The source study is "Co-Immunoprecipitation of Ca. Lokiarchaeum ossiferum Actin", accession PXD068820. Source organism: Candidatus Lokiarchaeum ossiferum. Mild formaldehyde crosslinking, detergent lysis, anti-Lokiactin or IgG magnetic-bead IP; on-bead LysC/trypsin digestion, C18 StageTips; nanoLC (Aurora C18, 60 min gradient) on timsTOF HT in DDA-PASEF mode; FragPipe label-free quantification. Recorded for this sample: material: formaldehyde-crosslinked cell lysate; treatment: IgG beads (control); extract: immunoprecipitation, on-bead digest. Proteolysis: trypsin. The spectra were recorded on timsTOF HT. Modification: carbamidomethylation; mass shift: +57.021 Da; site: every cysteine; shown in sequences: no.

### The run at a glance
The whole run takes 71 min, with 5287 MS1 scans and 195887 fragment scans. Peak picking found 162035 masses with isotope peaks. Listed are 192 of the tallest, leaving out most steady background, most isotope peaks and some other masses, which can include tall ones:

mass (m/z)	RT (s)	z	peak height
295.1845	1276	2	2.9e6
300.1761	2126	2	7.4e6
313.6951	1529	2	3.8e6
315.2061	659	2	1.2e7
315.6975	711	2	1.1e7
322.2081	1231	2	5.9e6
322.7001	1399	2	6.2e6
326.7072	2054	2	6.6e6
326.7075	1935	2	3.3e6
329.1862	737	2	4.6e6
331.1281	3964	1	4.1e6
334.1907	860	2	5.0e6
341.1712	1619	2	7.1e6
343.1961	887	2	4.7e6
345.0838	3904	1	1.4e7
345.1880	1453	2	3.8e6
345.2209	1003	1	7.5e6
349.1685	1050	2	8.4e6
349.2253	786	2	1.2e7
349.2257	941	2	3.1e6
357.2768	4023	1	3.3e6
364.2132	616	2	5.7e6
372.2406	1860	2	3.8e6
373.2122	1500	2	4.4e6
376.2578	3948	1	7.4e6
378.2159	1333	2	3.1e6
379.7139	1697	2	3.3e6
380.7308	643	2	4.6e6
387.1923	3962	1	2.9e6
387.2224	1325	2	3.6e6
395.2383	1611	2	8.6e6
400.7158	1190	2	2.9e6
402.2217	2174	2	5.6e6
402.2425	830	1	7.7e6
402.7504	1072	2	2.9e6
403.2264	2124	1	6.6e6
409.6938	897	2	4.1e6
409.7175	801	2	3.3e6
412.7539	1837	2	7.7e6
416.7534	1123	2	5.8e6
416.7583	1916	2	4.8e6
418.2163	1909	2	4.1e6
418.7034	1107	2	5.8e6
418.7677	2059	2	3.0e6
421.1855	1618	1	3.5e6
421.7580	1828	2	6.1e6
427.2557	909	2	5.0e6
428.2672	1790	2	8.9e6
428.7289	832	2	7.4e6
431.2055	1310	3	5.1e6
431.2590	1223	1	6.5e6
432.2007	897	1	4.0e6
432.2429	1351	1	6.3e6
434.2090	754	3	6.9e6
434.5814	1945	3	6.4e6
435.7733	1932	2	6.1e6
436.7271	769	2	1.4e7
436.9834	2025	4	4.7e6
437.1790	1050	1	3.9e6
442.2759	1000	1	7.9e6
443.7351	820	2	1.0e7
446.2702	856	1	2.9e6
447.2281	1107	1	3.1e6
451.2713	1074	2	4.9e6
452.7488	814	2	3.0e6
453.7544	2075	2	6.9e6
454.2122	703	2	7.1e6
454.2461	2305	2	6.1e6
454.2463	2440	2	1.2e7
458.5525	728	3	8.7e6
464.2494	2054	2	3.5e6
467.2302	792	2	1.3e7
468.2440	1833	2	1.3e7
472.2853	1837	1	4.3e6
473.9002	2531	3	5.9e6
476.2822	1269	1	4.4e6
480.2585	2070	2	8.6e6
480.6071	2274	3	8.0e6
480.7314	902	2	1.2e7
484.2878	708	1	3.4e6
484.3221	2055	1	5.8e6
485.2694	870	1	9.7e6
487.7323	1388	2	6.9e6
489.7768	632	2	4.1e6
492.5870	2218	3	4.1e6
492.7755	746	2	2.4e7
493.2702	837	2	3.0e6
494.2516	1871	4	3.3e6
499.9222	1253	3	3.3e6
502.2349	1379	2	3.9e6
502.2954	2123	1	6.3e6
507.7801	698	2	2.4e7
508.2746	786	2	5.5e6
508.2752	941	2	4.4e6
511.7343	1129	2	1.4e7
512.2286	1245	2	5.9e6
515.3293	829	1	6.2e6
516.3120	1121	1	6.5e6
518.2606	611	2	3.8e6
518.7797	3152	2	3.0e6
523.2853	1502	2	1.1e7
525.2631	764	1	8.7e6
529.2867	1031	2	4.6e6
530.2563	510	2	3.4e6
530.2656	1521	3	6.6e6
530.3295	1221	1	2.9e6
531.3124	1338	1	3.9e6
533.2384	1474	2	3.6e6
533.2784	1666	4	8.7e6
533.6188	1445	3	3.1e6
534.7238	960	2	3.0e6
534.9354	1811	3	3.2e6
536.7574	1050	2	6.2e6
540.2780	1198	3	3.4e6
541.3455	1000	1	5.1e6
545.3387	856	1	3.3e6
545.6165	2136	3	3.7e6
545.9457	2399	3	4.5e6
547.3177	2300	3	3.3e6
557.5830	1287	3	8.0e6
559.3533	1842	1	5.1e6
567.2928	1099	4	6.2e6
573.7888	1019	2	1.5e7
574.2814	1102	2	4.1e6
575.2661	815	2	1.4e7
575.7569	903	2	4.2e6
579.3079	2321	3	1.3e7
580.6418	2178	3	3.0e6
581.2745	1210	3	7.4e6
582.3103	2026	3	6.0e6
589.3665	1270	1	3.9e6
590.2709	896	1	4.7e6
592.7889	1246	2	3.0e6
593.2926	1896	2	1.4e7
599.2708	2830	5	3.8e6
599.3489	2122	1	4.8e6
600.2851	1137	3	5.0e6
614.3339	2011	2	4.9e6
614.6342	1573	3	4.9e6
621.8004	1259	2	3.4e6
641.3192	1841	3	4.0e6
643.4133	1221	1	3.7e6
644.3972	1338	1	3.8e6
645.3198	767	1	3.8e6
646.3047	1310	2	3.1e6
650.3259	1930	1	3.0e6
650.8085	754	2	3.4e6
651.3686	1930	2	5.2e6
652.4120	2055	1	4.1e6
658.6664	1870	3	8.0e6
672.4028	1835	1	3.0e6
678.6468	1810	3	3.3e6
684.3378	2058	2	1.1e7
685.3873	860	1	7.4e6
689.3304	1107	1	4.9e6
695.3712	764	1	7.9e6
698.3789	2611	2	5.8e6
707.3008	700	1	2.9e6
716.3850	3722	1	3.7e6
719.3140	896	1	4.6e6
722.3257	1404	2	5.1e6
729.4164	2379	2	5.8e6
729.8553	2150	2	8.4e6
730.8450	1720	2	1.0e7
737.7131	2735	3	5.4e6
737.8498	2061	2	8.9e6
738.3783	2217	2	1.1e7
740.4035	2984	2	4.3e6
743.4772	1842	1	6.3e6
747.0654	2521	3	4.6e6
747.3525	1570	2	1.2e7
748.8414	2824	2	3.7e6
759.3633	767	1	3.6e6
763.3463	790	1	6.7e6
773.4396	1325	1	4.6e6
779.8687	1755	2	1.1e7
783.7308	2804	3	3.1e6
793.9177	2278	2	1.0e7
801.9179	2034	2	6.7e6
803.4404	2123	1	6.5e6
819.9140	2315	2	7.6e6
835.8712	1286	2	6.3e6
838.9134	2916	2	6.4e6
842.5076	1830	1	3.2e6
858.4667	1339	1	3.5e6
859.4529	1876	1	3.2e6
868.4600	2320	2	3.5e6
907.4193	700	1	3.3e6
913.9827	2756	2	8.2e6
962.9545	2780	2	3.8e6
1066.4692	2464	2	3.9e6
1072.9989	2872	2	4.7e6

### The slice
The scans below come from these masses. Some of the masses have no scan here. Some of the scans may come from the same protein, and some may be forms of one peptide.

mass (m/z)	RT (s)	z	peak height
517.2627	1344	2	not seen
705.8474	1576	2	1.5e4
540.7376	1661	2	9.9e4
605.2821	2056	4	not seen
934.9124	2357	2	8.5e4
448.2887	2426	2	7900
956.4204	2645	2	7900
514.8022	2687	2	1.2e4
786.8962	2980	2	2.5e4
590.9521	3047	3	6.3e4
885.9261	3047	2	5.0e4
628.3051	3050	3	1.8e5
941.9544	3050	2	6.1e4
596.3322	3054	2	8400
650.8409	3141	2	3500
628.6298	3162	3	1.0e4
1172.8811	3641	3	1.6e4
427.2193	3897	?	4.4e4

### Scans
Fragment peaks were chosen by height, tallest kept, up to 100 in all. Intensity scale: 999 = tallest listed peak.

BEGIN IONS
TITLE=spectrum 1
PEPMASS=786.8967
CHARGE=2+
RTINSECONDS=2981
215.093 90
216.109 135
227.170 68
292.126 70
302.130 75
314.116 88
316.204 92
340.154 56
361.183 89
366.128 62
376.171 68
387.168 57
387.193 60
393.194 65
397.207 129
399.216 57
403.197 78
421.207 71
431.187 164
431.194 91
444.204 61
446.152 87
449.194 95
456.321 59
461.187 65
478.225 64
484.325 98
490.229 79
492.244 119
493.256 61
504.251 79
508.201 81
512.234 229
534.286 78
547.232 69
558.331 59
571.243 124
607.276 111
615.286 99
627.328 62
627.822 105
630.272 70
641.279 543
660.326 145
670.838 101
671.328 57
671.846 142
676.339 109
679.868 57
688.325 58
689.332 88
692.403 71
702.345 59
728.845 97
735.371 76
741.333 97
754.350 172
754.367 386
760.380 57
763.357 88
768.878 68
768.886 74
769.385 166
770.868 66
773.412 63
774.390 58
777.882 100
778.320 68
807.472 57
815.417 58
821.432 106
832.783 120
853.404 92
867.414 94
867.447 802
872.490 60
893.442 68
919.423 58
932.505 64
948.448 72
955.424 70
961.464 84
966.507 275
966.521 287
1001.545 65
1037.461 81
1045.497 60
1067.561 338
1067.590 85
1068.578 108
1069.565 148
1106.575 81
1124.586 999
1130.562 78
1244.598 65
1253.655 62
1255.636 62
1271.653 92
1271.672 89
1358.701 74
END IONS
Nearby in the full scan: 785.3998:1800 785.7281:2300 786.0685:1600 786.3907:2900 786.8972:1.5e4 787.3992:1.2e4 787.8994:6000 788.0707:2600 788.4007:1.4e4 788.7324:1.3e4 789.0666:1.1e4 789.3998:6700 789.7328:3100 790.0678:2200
Rank 1: VDSFGTVLIEDSYK
Confidence: 99%
Peaks accounted for: 302.130 [b3], 366.128 [int(DSY)], 397.207 [y3], 431.194 [b4-18], 512.234 [y4], 534.286 [y9^2+], 607.276 [b6], 627.328 [y11-18^2+], 627.822 [y11-17^2+], 641.279 [y5], 670.838 [y12-18^2+], 671.328 [y12-17^2+], 688.325 [b7-18], 728.845 [y13-17^2+], 754.367 [y6], 777.882 [precursor-18^2+], 867.447 [y7], 932.505 [b9], 966.521 [y8], 1067.561 [y9], 1106.575 [y10-18], 1124.586 [y10], 1253.655 [y11-18], 1271.653 [y11], 1358.701 [y12]

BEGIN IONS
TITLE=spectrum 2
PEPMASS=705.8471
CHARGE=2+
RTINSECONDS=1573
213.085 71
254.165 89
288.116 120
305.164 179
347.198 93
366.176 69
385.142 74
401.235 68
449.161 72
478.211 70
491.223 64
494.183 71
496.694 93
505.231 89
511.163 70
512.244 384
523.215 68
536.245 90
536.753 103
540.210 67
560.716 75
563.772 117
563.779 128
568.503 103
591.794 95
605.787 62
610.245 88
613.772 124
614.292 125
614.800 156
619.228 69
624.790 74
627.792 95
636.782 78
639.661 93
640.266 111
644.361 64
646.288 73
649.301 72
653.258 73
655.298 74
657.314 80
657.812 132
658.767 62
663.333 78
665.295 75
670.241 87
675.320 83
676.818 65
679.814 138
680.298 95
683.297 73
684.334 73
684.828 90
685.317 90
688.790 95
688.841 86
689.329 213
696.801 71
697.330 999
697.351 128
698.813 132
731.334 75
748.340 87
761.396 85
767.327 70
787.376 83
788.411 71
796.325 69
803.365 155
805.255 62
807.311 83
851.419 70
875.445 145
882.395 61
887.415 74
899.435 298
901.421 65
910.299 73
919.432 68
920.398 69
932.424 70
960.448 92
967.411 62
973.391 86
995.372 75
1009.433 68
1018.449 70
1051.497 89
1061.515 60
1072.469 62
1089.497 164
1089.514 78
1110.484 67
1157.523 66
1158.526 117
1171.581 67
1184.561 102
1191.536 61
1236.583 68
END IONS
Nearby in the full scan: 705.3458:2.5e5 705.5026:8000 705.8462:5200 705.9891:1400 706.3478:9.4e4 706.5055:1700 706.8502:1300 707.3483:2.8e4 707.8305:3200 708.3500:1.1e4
Rank 1: PREEQFNSTFR
Confidence: 99%
Peaks accounted for: 254.165 [b2], 305.164 [y2-17], 366.176 [b3-17], 512.244 [b4], 536.245 [b9-18^2+], 657.314 [y10^2+], 697.330 [precursor-17^2+], 787.376 [b6], 882.395 [y7-17], 899.435 [y7], 901.421 [b7], 1072.469 [b9-17], 1089.497 [b9], 1157.523 [y9], 1236.583 [b10]

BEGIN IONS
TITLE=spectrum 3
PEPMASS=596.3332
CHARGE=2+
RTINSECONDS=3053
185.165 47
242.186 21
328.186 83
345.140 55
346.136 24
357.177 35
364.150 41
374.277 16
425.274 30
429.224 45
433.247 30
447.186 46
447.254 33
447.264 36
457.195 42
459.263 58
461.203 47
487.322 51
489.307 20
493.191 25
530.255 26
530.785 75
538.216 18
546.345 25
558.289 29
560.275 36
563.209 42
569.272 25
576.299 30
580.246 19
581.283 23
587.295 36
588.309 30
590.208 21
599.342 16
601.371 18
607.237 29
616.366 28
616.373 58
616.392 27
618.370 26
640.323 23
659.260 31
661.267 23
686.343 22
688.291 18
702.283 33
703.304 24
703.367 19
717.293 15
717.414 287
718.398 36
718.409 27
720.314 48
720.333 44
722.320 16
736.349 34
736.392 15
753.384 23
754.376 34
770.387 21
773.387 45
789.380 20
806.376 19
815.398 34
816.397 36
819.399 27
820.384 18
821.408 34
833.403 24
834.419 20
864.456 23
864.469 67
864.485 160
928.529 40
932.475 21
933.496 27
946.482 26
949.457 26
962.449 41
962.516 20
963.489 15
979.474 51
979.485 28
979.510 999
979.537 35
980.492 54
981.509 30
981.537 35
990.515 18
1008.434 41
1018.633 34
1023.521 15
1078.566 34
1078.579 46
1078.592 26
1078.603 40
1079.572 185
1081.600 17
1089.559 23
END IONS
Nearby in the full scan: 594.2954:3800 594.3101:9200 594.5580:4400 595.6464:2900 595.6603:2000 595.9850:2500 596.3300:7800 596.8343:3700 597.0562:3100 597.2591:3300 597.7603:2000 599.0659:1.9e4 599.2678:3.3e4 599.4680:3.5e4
Rank 1: LVDFTENLLK
Confidence: 99%
Peaks accounted for: 185.165 [a2], 242.186 [y2-18], 328.186 [b3], 345.140 [int(TEN)], 357.177 [int(ENL)], 364.150 [int(DFT)], 487.322 [y4], 493.191 [int(DFTE)], 530.785 [y9-18^2+], 558.289 [b5-18], 576.299 [b5], 599.342 [y5-17], 616.366 [y5], 717.414 [y6], 819.399 [b7], 864.485 [y7], 932.475 [b8], 979.510 [y8], 1078.579 [y9]

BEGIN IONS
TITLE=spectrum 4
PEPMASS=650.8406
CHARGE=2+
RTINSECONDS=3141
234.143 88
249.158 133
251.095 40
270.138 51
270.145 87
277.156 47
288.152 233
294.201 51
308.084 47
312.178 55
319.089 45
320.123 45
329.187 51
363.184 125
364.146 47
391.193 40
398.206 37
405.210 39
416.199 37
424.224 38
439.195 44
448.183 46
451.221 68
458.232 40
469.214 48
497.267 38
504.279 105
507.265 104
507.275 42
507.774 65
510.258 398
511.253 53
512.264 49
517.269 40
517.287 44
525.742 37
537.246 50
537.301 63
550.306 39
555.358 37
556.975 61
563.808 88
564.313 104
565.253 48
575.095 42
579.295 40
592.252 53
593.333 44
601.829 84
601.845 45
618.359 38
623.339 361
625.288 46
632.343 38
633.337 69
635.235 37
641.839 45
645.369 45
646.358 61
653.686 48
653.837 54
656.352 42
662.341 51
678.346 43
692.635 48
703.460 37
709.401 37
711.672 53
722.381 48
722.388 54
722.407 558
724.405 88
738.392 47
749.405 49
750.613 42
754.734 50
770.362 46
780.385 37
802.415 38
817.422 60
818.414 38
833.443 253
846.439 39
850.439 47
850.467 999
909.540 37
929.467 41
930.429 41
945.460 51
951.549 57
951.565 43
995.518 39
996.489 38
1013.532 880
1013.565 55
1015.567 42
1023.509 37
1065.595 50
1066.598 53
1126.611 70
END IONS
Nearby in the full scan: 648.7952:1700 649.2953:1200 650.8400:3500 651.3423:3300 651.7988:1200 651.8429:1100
Rank 1: SSIYQVIFESK
Confidence: 99%
Peaks accounted for: 234.143 [y2], 249.158 [int(IY-28)], 270.145 [b3-18], 277.156 [int(IY)], 288.152 [b3], 312.178 [y5^2+], 363.184 [y3], 405.210 [int(IYQ)], 451.221 [b4], 504.279 [int(IYQV)], 507.265 [y8^2+], 510.258 [y4], 563.808 [y9^2+], 564.313 [y9^2+ isotope], 623.339 [y5], 641.839 [precursor-18^2+], 678.346 [b6], 722.407 [y6], 833.443 [y7-17], 850.467 [y7], 995.518 [y8-18], 996.489 [y8-17], 1013.532 [y8], 1126.611 [y9]

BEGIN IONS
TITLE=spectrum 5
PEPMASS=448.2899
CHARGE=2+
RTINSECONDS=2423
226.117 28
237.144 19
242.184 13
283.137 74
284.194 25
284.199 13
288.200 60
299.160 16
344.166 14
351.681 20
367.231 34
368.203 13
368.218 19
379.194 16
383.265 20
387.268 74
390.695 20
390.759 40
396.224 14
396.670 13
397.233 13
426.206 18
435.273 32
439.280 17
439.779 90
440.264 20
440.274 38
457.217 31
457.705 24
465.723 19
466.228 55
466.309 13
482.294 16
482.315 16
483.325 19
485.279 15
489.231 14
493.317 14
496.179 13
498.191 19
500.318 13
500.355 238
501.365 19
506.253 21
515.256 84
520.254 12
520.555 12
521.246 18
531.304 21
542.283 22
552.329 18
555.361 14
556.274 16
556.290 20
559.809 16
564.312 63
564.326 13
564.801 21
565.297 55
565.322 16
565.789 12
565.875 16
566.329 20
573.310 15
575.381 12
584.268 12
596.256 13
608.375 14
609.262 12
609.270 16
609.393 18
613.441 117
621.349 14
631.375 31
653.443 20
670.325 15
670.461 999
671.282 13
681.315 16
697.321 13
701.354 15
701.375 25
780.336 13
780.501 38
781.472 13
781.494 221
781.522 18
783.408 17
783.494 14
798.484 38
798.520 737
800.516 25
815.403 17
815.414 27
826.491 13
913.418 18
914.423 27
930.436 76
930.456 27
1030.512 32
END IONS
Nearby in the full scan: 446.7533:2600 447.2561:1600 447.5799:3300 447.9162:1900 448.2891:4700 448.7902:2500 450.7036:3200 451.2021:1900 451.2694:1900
Rank 1: PQGILVLR
Confidence: 99%
Peaks accounted for: 226.117 [b2], 283.137 [b3], 284.194 [int(GIL)], 288.200 [y2], 379.194 [b4-17], 383.265 [int(GILV)], 387.268 [y3], 396.224 [b4], 439.280 [precursor-18^2+], 439.779 [precursor-17^2+], 483.325 [y4-17], 500.355 [y4], 608.375 [b6], 613.441 [y5], 653.443 [y6-17], 670.461 [y6], 781.494 [y7-17], 798.520 [y7]

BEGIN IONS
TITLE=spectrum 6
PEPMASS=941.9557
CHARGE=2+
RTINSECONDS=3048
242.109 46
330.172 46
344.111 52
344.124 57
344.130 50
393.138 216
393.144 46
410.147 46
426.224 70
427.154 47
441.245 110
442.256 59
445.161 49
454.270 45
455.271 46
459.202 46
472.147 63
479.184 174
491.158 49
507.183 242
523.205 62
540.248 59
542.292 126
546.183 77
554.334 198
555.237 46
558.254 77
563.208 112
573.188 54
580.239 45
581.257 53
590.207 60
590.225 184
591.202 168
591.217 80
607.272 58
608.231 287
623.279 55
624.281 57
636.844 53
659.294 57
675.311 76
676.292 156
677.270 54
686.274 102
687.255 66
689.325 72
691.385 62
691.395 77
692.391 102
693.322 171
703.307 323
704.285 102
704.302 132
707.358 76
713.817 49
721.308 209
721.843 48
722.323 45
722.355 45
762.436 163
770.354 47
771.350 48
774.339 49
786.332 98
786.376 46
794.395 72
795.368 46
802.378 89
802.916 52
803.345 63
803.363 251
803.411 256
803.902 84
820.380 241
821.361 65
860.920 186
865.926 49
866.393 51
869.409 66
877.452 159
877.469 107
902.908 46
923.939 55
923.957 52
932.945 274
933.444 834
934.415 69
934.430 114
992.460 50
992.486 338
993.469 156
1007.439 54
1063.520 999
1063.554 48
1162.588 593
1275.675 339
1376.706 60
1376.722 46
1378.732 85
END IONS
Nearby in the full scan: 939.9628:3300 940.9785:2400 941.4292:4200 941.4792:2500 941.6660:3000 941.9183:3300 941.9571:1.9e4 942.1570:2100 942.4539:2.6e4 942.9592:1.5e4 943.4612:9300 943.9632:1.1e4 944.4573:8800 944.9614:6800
Rank 1: YDNNTLVADDAHLFFK
Confidence: 99%
Peaks accounted for: 393.138 [b3], 441.245 [y3], 507.183 [b4], 554.334 [y4], 580.239 [a5], 590.225 [b5-18], 591.202 [b5-17], 608.231 [b5], 691.395 [y5], 693.322 [a6], 703.307 [b6-18], 704.285 [b6-17], 721.308 [b6], 721.843 [b13^2+], 762.436 [y6], 794.395 [y14-17^2+], 795.368 [b14^2+], 802.378 [b7-18], 802.916 [y14^2+], 803.363 [b7-17], 820.380 [b7], 877.452 [y7], 932.945 [precursor-18^2+], 933.444 [precursor-17^2+], 992.486 [y8], 1063.520 [y9], 1162.588 [y10], 1275.675 [y11], 1376.722 [y12]

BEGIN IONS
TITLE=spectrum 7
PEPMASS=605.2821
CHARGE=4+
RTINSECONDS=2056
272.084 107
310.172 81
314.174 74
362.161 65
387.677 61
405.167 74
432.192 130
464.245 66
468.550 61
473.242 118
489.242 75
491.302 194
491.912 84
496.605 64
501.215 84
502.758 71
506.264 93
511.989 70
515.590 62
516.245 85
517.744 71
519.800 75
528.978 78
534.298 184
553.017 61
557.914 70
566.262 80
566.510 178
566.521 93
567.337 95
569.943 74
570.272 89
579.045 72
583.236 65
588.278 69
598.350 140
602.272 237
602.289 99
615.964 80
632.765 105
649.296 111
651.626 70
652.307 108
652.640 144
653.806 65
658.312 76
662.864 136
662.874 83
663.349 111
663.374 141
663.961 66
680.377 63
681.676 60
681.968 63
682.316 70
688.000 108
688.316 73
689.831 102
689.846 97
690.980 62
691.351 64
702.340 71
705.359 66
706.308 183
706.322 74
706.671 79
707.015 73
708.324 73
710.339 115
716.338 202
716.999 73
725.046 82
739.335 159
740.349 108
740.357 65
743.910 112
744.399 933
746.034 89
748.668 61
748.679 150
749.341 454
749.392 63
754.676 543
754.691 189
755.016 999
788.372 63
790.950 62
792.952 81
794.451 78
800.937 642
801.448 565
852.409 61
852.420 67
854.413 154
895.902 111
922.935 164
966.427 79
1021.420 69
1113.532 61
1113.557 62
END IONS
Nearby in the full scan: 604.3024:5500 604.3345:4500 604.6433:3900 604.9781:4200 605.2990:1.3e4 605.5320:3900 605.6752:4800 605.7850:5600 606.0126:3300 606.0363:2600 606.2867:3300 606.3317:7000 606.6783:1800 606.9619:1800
Rank 1: GVDSSQHDTIHQNFLHEYYK
Confidence: 99%
Peaks accounted for: 310.172 [y2], 473.242 [y3], 566.262 [y18^4+], 566.510 [y18^4+ isotope], 569.943 [y13^3+], 570.272 [y13^3+ isotope], 602.289 [y4], 649.296 [b17^3+], 658.312 [y15^3+], 689.831 [y10^2+], 716.338 [y17^3+], 739.335 [y5], 754.676 [y18^3+], 755.016 [y18^3+ isotope], 788.372 [y12-17^2+], 852.420 [y6], 854.413 [y13^2+], 922.935 [y14^2+], 1113.532 [y8]

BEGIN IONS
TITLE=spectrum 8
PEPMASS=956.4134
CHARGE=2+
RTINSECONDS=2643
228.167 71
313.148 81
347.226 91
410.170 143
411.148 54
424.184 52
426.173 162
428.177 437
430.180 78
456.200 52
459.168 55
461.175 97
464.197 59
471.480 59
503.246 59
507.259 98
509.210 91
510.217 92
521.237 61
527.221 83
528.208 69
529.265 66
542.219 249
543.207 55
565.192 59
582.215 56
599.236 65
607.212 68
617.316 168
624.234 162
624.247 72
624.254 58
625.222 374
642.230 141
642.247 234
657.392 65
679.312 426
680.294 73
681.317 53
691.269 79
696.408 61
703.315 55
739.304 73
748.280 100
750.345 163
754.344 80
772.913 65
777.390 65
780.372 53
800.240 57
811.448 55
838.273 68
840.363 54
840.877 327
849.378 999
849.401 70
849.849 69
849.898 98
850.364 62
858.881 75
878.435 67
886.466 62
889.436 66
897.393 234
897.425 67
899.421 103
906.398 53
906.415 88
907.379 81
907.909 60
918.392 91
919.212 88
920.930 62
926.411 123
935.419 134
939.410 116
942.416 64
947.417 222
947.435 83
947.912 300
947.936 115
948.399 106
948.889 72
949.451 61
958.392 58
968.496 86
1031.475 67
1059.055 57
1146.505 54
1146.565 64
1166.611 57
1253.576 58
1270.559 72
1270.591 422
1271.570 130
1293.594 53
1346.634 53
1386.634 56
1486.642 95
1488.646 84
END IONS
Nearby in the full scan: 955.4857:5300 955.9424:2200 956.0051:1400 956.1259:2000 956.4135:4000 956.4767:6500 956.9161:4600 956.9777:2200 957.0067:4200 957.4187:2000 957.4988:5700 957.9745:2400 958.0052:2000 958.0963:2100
Rank 1: [+43.0058]-GNPNTDPEFFAGDCTVK
Confidence: 85%
Peaks accounted for: 313.148 [int(PNT)], 347.226 [y3], 424.184 [int(EFF)], 426.173 [b4], 428.177 [int(PNTD)], 507.259 [y4], 509.210 [b5-18], 521.237 [int(PEFF)], 527.221 [b5], 624.234 [b6-18], 625.222 [b6-17], 642.247 [b6], 679.312 [y6], 739.304 [b7], 750.345 [y7], 840.363 [y15-18^2+], 840.877 [y15-17^2+], 849.378 [y15^2+], 897.393 [y16-18^2+], 897.425 [y8], 906.398 [y16^2+], 947.417 [precursor-18^2+], 947.912 [precursor-17^2+], 1270.591 [y11], 1486.642 [y13]

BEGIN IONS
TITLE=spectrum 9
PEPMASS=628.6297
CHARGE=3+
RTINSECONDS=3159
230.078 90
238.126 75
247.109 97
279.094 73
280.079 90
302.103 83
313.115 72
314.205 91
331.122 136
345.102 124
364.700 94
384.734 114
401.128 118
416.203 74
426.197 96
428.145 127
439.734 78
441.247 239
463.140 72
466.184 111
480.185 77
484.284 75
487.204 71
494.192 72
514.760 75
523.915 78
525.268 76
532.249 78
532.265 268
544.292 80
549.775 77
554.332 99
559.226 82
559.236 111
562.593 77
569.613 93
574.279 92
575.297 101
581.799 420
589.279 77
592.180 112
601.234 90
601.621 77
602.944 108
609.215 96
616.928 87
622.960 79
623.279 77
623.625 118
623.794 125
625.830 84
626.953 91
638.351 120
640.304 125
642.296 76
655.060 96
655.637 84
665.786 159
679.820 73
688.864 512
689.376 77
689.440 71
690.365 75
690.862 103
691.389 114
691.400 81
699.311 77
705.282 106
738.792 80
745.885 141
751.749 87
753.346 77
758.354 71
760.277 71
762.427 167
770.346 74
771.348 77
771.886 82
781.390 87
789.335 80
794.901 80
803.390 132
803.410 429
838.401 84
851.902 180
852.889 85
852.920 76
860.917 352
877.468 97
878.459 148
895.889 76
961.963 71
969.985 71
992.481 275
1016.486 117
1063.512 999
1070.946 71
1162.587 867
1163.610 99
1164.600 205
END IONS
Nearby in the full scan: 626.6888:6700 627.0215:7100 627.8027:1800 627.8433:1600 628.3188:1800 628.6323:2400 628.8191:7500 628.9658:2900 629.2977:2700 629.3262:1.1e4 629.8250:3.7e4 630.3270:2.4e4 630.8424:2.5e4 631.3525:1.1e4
Against scan 6, the neutral mass is about 0.97 Da heavier. The peaks in common include scan 6's y3, y4, y5, y6, y7, y8, y9 and y10. Shifted by that mass, divided by the ion's charge: scan 6's b5 to 609.215, y14^2+ to 803.390.
Rank 1: YDN[+0.9840]NTLVADDAHLFFK
Confidence: 95%
Other possibilities: YDNN[+0.9840]TLVADDAHLFFK (5%)
These differ only in where the modification sits.
Fragments explained for the first candidate: 230.078 [int(N[+0.9840]N)], 279.094 [b2], 313.115 [int(N[+0.9840]NT-18)], 314.205 [int(TLV)], 331.122 [int(N[+0.9840]NT)], 345.102 [int(DN[+0.9840]N)], 441.247 [y3], 532.265 [y9^2+], 554.332 [y4], 574.279 [y15^3+], 581.799 [y10^2+], 592.180 [b5-17], 609.215 [b5], 622.960 [precursor-17^3+], 638.351 [y11^2+], 665.786 [b12^2+], 688.864 [y12^2+], 691.389 [y5], 705.282 [b6-17], 745.885 [y13^2+], 762.427 [y6], 794.901 [y14-17^2+], 803.390 [y14^2+], 851.902 [y15-18^2+], 860.917 [y15^2+], 877.468 [y7], 992.481 [y8], 1063.512 [y9], 1162.587 [y10]

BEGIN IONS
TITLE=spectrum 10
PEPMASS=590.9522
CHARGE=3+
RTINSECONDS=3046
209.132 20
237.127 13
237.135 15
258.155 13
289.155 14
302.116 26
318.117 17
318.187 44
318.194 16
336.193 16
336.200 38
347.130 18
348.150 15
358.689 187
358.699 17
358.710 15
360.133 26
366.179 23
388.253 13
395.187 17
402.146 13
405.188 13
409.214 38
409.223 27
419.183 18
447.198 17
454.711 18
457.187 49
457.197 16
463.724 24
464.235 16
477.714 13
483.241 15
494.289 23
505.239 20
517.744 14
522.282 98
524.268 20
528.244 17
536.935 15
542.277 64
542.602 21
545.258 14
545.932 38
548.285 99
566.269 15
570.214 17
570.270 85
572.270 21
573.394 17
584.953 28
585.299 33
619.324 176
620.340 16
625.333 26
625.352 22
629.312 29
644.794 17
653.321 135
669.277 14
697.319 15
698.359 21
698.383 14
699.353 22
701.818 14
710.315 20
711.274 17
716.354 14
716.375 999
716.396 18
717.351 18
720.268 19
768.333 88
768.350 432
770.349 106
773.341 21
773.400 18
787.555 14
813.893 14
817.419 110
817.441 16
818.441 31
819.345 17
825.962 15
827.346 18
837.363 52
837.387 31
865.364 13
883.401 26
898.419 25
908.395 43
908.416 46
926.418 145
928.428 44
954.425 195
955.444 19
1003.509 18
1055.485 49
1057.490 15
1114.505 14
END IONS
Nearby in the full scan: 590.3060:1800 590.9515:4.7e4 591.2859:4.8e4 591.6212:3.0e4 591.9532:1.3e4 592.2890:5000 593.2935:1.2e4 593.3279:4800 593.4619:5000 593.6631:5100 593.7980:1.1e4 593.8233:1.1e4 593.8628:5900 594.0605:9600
Rank 1: HVVWMDWTPACQLK
Confidence: 99%
Peaks accounted for: 237.135 [b2], 318.194 [b3-18], 336.200 [b3], 358.689 [y6^2+], 360.133 [int(ACQ)], 388.253 [y3], 409.214 [y7^2+], 457.187 [int(PACQ)], 477.714 [b7^2+], 494.289 [a4], 522.282 [b4], 528.244 [b8^2+], 548.285 [y4], 570.270 [int(PACQL)], 584.953 [precursor-18^3+], 619.324 [y5], 653.321 [b5], 699.353 [y6-17], 716.375 [y6], 768.350 [b6], 817.419 [y7], 954.425 [b7], 1003.509 [y8], 1055.485 [b8]

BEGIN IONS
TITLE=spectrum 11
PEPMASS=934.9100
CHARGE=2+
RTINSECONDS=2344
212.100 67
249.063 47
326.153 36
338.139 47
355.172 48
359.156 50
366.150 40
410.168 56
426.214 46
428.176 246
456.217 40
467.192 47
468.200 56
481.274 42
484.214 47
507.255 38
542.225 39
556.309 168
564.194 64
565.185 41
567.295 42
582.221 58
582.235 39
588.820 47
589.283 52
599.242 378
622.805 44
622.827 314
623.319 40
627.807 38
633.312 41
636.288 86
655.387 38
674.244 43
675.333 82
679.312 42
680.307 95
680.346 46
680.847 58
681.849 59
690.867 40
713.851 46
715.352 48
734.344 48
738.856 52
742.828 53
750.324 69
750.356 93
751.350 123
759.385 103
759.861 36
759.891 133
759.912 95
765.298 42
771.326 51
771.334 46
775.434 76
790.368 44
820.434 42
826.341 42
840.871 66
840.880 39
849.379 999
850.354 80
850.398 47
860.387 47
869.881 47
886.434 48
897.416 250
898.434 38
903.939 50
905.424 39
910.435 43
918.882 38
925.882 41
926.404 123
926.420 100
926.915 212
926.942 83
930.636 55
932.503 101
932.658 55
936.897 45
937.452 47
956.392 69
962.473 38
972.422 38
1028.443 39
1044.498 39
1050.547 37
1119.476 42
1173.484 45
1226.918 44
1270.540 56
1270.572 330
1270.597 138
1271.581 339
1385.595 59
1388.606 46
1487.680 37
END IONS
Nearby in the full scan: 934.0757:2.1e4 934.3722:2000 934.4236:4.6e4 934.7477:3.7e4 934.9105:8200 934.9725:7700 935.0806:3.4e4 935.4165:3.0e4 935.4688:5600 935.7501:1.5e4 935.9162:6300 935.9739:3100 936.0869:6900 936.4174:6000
Relative to scan 8, the neutral mass is about 43.01 Da lighter. The peaks in common include scan 8's y4, y6, y7, y8, y11 and y15^2+. Shifted by that mass: scan 8's b5 to 484.214, b6 to 599.242.
Rank 1: GNPNTDPEFFAGDCTVK
Confidence: 99%
Peaks accounted for: 428.176 [int(PNTD)], 467.192 [b5-17], 484.214 [b5], 507.255 [y4], 582.221 [b6-17], 599.242 [b6], 679.312 [y6], 750.356 [y7], 840.871 [y15-17^2+], 849.379 [y15^2+], 897.416 [y8], 926.404 [precursor-17^2+], 972.422 [b9], 1044.498 [y9], 1119.476 [b10], 1173.484 [b11-17], 1270.572 [y11], 1271.581 [y11 isotope], 1385.595 [y12]

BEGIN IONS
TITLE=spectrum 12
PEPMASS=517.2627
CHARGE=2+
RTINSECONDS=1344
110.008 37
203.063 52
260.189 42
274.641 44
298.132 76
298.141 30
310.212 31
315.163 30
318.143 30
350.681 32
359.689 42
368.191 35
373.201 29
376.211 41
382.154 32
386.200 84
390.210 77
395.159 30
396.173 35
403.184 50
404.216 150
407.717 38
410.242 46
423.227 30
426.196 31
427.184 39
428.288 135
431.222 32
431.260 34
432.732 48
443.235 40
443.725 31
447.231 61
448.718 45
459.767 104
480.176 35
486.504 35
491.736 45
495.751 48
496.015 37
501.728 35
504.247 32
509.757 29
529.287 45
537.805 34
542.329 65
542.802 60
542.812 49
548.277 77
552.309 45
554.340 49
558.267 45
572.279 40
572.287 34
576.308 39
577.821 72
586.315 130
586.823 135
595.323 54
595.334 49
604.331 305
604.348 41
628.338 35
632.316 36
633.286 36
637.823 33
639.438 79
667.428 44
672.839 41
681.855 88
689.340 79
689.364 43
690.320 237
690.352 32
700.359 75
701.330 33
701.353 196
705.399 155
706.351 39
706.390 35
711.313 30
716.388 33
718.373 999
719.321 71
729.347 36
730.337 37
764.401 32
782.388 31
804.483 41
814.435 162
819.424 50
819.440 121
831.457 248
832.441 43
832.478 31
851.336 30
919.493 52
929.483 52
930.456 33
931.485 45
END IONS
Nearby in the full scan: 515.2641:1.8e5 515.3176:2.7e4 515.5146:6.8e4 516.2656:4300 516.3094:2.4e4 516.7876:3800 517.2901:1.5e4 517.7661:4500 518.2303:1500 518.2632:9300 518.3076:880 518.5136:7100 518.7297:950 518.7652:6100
Rank 1: DSINSLQEK
Confidence: 85%
Peaks accounted for: 203.063 [b2], 298.141 [b3-18], 350.681 [y6-18^2+], 359.689 [y6^2+], 386.200 [y3-18], 404.216 [y3], 407.717 [y7-17^2+], 586.315 [y5-18], 604.331 [y5], 700.359 [y6-18], 701.353 [y6-17], 718.373 [y6], 814.435 [y7-17], 831.457 [y7]

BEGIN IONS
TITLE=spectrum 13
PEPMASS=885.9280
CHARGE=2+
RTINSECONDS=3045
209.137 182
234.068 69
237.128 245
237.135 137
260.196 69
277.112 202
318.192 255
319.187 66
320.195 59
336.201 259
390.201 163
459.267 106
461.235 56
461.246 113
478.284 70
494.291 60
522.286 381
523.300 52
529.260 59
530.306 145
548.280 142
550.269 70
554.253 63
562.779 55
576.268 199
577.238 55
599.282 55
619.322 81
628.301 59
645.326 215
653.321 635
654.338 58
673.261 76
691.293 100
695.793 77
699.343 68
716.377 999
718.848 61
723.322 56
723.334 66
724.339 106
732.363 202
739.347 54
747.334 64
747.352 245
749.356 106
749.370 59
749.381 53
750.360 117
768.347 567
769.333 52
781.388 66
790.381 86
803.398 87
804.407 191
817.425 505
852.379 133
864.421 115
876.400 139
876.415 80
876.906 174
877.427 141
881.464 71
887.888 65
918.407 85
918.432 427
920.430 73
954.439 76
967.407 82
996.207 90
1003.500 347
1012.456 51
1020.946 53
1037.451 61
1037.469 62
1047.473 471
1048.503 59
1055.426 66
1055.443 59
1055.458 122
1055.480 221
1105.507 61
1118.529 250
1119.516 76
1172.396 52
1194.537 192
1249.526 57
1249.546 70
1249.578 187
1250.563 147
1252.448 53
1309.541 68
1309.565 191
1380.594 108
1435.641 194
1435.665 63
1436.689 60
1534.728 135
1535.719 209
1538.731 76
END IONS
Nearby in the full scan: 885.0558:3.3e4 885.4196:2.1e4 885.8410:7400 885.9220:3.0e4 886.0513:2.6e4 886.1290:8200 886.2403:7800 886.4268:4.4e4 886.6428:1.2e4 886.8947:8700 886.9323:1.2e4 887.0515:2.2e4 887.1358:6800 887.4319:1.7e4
Same neutral mass as scan 10, at another charge and at about the same time. The peaks in common include scan 10's b6, b7, b8, y4, y5, y6, y7 and y8.
Rank 1: HVVWMDWTPACQLK
Confidence: 99%
Peaks accounted for: 209.137 [a2], 237.135 [b2], 260.196 [y2], 318.192 [b3-18], 336.201 [b3], 522.286 [b4], 548.280 [y4], 619.322 [y5], 653.321 [b5], 699.343 [y6-17], 716.377 [y6], 747.334 [b12-18^2+], 768.347 [b6], 817.425 [y7], 876.906 [precursor-18^2+], 877.427 [precursor-17^2+], 954.439 [b7], 1003.500 [y8], 1037.469 [b8-18], 1055.480 [b8], 1118.529 [y9], 1249.578 [y10], 1435.641 [y11], 1534.728 [y12], 1535.719 [y12 isotope]

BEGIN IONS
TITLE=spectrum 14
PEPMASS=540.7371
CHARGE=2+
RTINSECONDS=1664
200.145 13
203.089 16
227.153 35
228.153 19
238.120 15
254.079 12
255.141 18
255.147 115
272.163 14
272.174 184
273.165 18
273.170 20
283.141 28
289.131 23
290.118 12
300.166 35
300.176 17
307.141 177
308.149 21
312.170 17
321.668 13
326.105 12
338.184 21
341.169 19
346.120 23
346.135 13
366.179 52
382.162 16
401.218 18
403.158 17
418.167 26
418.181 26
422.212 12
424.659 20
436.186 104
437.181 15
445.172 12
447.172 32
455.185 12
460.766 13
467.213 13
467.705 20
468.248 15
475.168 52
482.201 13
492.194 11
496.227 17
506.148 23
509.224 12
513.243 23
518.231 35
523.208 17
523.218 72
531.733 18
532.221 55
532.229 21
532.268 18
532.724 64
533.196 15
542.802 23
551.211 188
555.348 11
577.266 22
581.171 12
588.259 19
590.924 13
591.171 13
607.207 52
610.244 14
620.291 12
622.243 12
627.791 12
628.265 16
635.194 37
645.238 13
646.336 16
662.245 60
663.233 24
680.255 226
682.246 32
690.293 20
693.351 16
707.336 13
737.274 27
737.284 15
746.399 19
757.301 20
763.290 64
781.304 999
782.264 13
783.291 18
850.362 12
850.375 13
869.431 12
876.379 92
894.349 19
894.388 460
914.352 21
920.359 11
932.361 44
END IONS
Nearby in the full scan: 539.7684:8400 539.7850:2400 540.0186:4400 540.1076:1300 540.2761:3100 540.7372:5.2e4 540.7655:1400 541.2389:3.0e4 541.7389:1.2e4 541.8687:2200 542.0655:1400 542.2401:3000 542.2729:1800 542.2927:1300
Rank 1: WLTEDECK
Confidence: 99%
Peaks accounted for: 272.174 [a2], 289.131 [y2-18], 290.118 [y2-17], 307.141 [y2], 401.218 [b3], 436.186 [y3], 475.168 [int(TEDE)], 531.733 [precursor-18^2+], 532.221 [precursor-17^2+], 532.724 [precursor-17^2+ isotope], 533.196 [y4-18], 551.211 [y4], 662.245 [y5-18], 663.233 [y5-17], 680.255 [y5], 763.290 [y6-18], 781.304 [y6], 876.379 [y7-18], 894.388 [y7]

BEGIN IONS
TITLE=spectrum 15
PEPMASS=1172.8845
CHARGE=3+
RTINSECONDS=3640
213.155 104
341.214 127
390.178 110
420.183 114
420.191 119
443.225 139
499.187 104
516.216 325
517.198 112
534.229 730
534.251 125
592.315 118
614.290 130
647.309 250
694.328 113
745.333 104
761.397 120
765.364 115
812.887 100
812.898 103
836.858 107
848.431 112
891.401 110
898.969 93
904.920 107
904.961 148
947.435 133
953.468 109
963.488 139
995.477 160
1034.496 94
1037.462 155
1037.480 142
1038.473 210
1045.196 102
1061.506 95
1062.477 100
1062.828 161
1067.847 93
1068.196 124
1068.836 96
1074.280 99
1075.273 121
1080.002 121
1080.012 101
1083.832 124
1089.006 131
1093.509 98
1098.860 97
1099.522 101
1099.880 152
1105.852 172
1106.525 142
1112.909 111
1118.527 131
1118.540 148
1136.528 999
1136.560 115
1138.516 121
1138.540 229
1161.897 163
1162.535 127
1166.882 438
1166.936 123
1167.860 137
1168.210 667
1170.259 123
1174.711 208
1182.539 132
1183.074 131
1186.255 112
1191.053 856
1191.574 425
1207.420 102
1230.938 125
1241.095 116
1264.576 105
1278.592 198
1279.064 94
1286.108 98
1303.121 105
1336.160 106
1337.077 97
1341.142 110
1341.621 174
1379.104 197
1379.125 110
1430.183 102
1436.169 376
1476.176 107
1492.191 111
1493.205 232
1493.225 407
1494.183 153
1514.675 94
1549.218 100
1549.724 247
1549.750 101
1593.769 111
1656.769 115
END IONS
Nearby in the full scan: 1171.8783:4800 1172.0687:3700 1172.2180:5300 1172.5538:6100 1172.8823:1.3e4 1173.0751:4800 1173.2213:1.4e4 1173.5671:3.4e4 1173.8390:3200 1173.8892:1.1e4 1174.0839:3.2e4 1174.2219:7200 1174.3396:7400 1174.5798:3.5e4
Rank 1: no confident match

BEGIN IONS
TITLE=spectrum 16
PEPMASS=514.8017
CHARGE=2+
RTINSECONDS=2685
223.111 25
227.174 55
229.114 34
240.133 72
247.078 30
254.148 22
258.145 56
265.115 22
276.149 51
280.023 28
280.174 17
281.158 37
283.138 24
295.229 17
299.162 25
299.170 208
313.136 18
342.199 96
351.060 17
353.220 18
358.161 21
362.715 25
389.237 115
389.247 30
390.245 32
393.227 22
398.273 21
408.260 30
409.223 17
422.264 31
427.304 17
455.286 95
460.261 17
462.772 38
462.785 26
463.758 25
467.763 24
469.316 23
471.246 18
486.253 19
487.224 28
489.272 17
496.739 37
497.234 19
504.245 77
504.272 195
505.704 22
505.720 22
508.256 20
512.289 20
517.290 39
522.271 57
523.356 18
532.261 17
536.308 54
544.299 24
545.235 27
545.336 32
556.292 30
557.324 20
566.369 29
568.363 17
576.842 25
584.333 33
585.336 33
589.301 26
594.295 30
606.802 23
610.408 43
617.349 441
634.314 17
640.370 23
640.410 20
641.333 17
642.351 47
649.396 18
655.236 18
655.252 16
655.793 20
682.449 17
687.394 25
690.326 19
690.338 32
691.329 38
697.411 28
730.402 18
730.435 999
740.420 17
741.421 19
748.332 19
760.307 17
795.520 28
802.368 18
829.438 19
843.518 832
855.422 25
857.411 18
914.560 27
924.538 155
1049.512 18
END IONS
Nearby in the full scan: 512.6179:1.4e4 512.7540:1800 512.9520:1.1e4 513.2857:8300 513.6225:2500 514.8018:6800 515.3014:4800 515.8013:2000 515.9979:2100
Rank 1: NALLIDIEK
Confidence: 99%
Peaks accounted for: 227.174 [int(LL)], 258.145 [y2-18], 281.158 [b3-18], 299.170 [b3], 358.161 [int(DIE)], 389.237 [y3], 422.264 [y7^2+], 455.286 [int(LLID)], 471.246 [int(IDIE)], 486.253 [y4-18], 504.272 [y4], 617.349 [y5], 640.370 [b6], 730.435 [y6], 843.518 [y7], 914.560 [y8]

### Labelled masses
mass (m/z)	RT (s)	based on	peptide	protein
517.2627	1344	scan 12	DSINSLQEK	Ribophorin 1 superfamily protein (A0ABY6HXA6)
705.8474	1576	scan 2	PREEQFNSTFR	-
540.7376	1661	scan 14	WLTEDECK	SCP2 domain-containing protein (A0ABY6HND2)
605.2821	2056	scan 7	GVDSSQHDTIHQNFLHEYYK	Ribonuclease FAU-1 (A0ABY6HXX9)
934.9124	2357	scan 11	GNPNTDPEFFAGDCTVK	SCP2 domain-containing protein (A0ABY6HND2)
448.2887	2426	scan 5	PQGILVLR	FUZ/MON1/HPS1 first Longin domain-containing protein (A0ABY6HLR8)
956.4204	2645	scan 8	[+43.0058]-GNPNTDPEFFAGDCTVK	SCP2 domain-containing protein (A0ABY6HND2)
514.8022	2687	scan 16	NALLIDIEK	Ribophorin 1 superfamily protein (A0ABY6HXA6)
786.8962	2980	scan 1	VDSFGTVLIEDSYK	Ribophorin 1 superfamily protein (A0ABY6HXA6)
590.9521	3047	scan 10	HVVWMDWTPACQLK	SCP2 domain-containing protein (A0ABY6HND2)
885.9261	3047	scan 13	HVVWMDWTPACQLK	SCP2 domain-containing protein (A0ABY6HND2)
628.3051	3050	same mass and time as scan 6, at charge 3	YDNNTLVADDAHLFFK	SCP2 domain-containing protein (A0ABY6HND2)
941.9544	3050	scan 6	YDNNTLVADDAHLFFK	SCP2 domain-containing protein (A0ABY6HND2)
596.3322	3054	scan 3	LVDFTENLLK	Ribonuclease FAU-1 (A0ABY6HXX9)
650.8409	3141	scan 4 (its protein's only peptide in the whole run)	SSIYQVIFESK	GTP-binding protein (A0ABY6HU67) (rests on one peptide)
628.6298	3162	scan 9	YDN[+0.9840]NTLVADDAHLFFK (site uncertain)	SCP2 domain-containing protein (A0ABY6HND2)
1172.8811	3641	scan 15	not assigned	-
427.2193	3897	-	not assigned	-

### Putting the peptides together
- Scans 1, 12 and 16: 3 peptides of Ribophorin 1 superfamily protein (NEF87_004444, A0ABY6HXA6). These scans cover residues 64-77, 492-500 and 566-574 of its 616 residues.
- Scans 3 and 7: 2 peptides of Ribonuclease FAU-1 (NEF87_004668, A0ABY6HXX9). These scans cover residues 349-378 of its 539 residues.
- Scans 6, 8, 9, 10, 11, 13 and 14: 4 peptides of SCP2 domain-containing protein (NEF87_001315, A0ABY6HND2). These scans cover residues 6-13, 23-38, 117-130 and 134-150 of its 175 residues.